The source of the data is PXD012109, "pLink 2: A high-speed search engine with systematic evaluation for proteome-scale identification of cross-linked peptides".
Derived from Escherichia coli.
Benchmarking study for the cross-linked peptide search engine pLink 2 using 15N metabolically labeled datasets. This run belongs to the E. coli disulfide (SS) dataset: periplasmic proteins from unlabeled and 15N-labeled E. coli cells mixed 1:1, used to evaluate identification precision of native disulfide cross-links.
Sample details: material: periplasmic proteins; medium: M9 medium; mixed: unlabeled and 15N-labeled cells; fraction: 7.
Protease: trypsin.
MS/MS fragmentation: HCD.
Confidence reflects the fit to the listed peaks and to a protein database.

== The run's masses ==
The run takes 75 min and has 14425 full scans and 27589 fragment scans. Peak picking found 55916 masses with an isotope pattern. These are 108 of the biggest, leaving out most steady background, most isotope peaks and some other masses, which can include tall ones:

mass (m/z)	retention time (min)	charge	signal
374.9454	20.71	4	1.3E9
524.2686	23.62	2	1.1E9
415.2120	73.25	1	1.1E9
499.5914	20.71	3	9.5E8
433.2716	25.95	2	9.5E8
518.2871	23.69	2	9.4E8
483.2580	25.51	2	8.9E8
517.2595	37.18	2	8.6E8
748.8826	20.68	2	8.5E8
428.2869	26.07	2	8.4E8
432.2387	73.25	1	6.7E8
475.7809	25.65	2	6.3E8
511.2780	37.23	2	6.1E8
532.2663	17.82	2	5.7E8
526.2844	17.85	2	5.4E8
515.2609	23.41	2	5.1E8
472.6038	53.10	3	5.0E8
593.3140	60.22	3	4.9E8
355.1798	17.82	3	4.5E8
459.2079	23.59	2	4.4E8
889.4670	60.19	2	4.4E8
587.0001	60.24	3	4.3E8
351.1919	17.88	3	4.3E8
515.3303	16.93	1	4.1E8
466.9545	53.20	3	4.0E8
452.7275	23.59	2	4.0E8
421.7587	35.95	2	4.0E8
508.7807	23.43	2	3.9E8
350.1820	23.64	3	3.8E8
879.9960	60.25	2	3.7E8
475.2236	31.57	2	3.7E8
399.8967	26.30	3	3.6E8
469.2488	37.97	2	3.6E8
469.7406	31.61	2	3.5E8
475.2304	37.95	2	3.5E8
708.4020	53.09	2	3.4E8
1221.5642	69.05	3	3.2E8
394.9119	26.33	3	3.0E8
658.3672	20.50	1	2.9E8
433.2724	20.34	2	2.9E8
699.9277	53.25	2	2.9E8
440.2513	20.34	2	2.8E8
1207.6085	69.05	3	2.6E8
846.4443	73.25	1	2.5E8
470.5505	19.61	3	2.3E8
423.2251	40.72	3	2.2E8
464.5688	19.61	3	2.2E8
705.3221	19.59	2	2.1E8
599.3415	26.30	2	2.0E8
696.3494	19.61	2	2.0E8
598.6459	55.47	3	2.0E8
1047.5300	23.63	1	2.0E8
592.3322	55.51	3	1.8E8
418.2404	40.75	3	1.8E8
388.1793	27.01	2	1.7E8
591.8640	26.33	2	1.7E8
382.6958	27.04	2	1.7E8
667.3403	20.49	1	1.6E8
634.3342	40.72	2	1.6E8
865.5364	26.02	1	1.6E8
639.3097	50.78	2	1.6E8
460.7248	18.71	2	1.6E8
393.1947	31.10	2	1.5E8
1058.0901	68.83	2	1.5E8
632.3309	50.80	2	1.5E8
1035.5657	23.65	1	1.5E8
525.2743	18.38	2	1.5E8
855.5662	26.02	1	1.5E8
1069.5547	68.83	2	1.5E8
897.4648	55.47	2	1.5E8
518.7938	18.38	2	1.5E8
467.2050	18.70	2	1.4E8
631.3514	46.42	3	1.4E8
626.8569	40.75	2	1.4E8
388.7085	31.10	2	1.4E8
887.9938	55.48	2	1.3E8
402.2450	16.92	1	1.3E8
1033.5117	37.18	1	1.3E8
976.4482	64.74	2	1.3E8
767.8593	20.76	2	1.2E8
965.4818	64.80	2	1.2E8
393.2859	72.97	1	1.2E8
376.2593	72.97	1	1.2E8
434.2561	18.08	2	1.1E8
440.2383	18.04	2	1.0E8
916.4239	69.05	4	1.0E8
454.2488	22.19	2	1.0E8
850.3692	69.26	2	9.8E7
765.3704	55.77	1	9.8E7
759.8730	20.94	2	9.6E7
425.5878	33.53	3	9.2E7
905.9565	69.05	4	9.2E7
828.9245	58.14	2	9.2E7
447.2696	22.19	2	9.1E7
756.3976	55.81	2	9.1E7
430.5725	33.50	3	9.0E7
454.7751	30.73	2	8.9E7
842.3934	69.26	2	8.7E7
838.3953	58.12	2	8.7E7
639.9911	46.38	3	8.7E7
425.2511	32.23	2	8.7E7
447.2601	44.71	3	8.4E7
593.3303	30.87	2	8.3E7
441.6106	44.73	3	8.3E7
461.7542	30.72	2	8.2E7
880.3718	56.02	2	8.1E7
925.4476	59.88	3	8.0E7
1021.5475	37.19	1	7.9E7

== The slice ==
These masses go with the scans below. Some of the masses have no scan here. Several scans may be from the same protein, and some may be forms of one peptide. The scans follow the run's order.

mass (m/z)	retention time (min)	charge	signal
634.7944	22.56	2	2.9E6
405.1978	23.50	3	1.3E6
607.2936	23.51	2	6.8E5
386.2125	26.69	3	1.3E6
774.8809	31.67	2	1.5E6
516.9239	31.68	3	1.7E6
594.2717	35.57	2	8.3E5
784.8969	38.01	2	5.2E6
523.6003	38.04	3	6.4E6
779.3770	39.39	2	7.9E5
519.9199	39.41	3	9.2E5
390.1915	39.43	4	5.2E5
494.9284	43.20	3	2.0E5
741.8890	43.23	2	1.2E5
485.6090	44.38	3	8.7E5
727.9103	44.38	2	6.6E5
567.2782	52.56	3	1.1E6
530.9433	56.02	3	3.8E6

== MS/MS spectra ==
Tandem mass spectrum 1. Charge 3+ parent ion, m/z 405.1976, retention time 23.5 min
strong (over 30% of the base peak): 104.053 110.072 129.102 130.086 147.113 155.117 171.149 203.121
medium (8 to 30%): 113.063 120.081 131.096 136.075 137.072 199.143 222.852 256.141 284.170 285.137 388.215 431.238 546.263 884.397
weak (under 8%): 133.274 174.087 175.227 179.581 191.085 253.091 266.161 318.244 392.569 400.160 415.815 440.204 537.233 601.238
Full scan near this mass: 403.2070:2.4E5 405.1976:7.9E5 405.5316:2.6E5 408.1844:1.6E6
Top hit: VVMSNHDFHK
Est. probability: 0.99
Lower-ranked matches: none close
Fragment annotation: 147.113: y1+ | 284.170: y2+ | 431.238: y3+ | 546.263: y4+ | 884.397: y7+ | 199.143: b2+ | 129.102: y1-H2O+ | 130.086: y1-NH3+ | 266.161: y2-H2O+ | 171.149: a2+ | 253.091: int(HD) | 400.160: int(HDF) | 104.053: imm. M | 110.072: imm. H | 120.081: imm. F

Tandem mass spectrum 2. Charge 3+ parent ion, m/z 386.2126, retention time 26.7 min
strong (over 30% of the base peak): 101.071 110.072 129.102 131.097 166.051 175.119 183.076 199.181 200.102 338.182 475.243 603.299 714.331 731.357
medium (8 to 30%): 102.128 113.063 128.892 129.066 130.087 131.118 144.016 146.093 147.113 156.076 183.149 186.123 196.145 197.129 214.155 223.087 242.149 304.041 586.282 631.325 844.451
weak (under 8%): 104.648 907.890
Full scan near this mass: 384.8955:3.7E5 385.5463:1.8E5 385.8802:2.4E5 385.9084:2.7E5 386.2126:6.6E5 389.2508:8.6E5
Top hit: AQIIQQHYR
Est. probability: 0.99
Lower-ranked matches: none close
Fragment annotation: 175.119: y1+ | 338.182: y2+ | 475.243: y3+ | 603.299: y4+ | 731.357: y5+ | 844.451: y6+ | 200.102: b2+ | 586.282: y4-NH3+ | 714.331: y5-NH3+ | 183.076: b2-NH3+ | 214.155: int(QI-CO) | 242.149: int(QI) | 101.071: imm. Q | 110.072: imm. H

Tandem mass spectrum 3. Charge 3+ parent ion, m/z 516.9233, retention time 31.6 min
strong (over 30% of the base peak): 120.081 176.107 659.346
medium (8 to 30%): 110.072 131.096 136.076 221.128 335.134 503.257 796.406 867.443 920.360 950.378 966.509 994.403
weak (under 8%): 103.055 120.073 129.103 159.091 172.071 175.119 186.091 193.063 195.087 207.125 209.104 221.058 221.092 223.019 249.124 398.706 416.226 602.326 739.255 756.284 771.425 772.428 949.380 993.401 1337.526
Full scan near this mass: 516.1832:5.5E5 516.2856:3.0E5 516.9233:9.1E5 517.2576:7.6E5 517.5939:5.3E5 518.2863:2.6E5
Top hit: FTNGYVAHGVSGPSR
Est. probability: 0.99
Lower-ranked matches: none close
Fragment annotation: 175.119: y1+ | 416.226: y4+ | 503.257: y5+ | 602.326: y6+ | 659.346: y7+ | 796.406: y8+ | 398.706: y8++ | 867.443: y9+ | 966.509: y10+ | 249.124: b2+ | 221.128: a2+ | 172.071: int(NG) | 195.087: int(HG) | 209.104: int(AH) | 221.092: int(GY) | 335.134: int(NGY) | 110.072: imm. H | 120.081: imm. F | 136.076: imm. Y

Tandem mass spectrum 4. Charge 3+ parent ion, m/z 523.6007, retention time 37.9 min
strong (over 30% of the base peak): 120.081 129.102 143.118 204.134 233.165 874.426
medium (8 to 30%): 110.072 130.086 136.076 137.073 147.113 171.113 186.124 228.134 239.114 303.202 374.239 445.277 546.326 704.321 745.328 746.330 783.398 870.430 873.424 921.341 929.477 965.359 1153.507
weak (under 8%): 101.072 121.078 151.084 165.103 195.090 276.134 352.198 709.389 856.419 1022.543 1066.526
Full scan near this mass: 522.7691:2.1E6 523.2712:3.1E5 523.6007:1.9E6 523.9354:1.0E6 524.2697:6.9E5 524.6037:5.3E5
Top hit: LFQNHGYYTAAVGK
Est. probability: 0.99
Lower-ranked matches: none close
Fragment annotation: 147.113: y1+ | 204.134: y2+ | 303.202: y3+ | 374.239: y4+ | 445.277: y5+ | 546.326: y6+ | 709.389: y7+ | 929.477: y9+ | 1066.526: y10+ | 129.102: y1-H2O+ | 130.086: y1-NH3+ | 186.124: y2-H2O+ | 233.165: a2+ | 143.118: int(AV-CO) | 171.113: int(AV) | 195.090: int(HG) | 228.134: int(AVG) | 276.134: int(FQ) | 101.072: imm. Q | 110.072: imm. H | 120.081: imm. F | 136.076: imm. Y

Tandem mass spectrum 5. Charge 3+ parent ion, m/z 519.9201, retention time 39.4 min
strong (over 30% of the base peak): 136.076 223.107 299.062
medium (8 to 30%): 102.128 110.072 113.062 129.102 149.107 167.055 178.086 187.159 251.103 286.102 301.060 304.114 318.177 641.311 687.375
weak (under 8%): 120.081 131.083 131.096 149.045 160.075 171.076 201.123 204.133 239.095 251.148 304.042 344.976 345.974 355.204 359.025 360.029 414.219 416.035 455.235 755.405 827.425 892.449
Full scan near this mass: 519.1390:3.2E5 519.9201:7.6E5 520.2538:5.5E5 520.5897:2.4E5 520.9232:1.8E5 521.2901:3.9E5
Top hit: SYSTDIHLWHNGK
Est. probability: 0.90
Lower-ranked matches: none close
Fragment annotation: 204.133: y2+ | 318.177: y3+ | 455.235: y4+ | 641.311: y5+ | 251.103: b2+ | 129.102: y1-H2O+ | 223.107: a2+ | 251.148: int(IH) | 286.102: int(STD-H2O) | 304.114: int(STD) | 110.072: imm. H | 136.076: imm. Y

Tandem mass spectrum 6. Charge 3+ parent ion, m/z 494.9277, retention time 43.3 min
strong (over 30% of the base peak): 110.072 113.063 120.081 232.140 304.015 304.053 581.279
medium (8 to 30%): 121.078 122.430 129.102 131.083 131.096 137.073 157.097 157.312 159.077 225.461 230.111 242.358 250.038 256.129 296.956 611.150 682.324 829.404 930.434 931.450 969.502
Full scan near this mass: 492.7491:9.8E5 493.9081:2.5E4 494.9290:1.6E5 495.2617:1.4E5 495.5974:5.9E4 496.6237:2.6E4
Top hit: LPSAALTFTPHDGR
Est. probability: 0.90
Lower-ranked matches: none close
Fragment annotation: 232.140: y2+ | 581.279: y5+ | 682.324: y6+ | 829.404: y7+ | 930.434: y8+ | 159.077: int(SA) | 256.129: int(PSA) | 110.072: imm. H | 120.081: imm. F

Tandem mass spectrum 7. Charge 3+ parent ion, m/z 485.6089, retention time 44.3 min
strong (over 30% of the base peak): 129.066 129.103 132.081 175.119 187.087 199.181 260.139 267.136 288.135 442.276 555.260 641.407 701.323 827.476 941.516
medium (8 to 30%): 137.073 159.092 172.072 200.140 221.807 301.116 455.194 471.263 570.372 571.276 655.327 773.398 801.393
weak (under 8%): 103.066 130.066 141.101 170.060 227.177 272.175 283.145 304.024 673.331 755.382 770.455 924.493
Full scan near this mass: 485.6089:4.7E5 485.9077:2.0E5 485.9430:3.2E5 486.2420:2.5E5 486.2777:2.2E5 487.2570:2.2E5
Top hit: TWLINGEAKPGLR
Est. probability: 0.99
Lower-ranked matches: none close
Fragment annotation: 175.119: y1+ | 442.276: y4+ | 570.372: y5+ | 641.407: y6+ | 770.455: y7+ | 827.476: y8+ | 941.516: y9+ | 471.263: y9++ | 288.135: b2+ | 924.493: y9-NH3+ | 260.139: a2+ | 172.072: int(NG) | 199.181: int(LI-CO) | 200.140: int(AK) | 227.177: int(LI) | 301.116: int(NGE) | 159.092: imm. W

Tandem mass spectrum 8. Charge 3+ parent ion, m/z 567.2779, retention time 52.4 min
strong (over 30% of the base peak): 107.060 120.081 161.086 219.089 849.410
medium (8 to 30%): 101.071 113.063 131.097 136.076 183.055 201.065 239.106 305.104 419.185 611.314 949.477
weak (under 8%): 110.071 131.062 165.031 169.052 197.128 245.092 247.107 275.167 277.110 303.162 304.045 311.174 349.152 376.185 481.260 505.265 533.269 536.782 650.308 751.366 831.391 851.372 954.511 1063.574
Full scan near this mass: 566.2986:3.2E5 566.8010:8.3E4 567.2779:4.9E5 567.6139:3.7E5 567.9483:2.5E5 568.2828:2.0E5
Top hit: no peptide assigned

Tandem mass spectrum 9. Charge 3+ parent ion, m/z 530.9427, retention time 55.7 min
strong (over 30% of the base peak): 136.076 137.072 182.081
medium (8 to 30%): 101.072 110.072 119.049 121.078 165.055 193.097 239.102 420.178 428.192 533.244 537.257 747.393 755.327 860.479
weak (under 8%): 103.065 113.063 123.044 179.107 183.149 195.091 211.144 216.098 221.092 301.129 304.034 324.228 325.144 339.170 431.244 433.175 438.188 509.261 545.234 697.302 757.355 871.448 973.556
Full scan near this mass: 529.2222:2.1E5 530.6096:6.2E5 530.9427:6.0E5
Top hit: QLAAHPELANDEVAL
Est. probability: 0.35
Lower-ranked matches: none of these - 0.65
Fragment annotation: 431.244: y4+ | 747.393: b7+ | 860.479: b8+ | 101.072: a1+ | 110.072: imm. H

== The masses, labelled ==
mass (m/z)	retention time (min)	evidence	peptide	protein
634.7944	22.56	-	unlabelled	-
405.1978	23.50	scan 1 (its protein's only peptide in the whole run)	VVMSNHDFHK	aroD (rests on one peptide)
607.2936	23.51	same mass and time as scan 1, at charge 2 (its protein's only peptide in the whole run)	VVMSNHDFHK	aroD (rests on one peptide)
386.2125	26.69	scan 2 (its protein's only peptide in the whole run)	AQIIQQHYR	nrdF (rests on one peptide)
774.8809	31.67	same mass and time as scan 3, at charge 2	FTNGYVAHGVSGPSR	ydeN
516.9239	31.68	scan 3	FTNGYVAHGVSGPSR	ydeN
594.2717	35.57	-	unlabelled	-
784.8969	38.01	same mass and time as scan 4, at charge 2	LFQNHGYYTAAVGK	ydeN
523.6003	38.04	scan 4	LFQNHGYYTAAVGK	ydeN
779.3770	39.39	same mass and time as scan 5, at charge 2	SYSTDIHLWHNGK	nanM
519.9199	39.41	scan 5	SYSTDIHLWHNGK	nanM
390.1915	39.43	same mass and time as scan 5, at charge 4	SYSTDIHLWHNGK	nanM
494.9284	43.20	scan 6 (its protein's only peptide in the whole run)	LPSAALTFTPHDGR	selA (rests on one peptide)
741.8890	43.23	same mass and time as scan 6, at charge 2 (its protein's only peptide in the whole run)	LPSAALTFTPHDGR	selA (rests on one peptide)
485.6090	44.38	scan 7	TWLINGEAKPGLR	nanM
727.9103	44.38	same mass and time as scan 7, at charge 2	TWLINGEAKPGLR	nanM
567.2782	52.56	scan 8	unlabelled	-
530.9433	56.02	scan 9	QLAAHPELANDEVAL (only a guess)	yihF, if the peptide is right

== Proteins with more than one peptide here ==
- Scans 3 and 4: 2 peptides of Uncharacterized sulfatase YdeN (ydeN, P77318). These scans cover residues 122-136 and 170-183 of its 560 residues.
- Scans 5 and 7: 2 peptides of N-acetylneuraminate epimerase (nanM, Q8X554). These scans cover residues 222-234 and 303-315 of its 368 residues.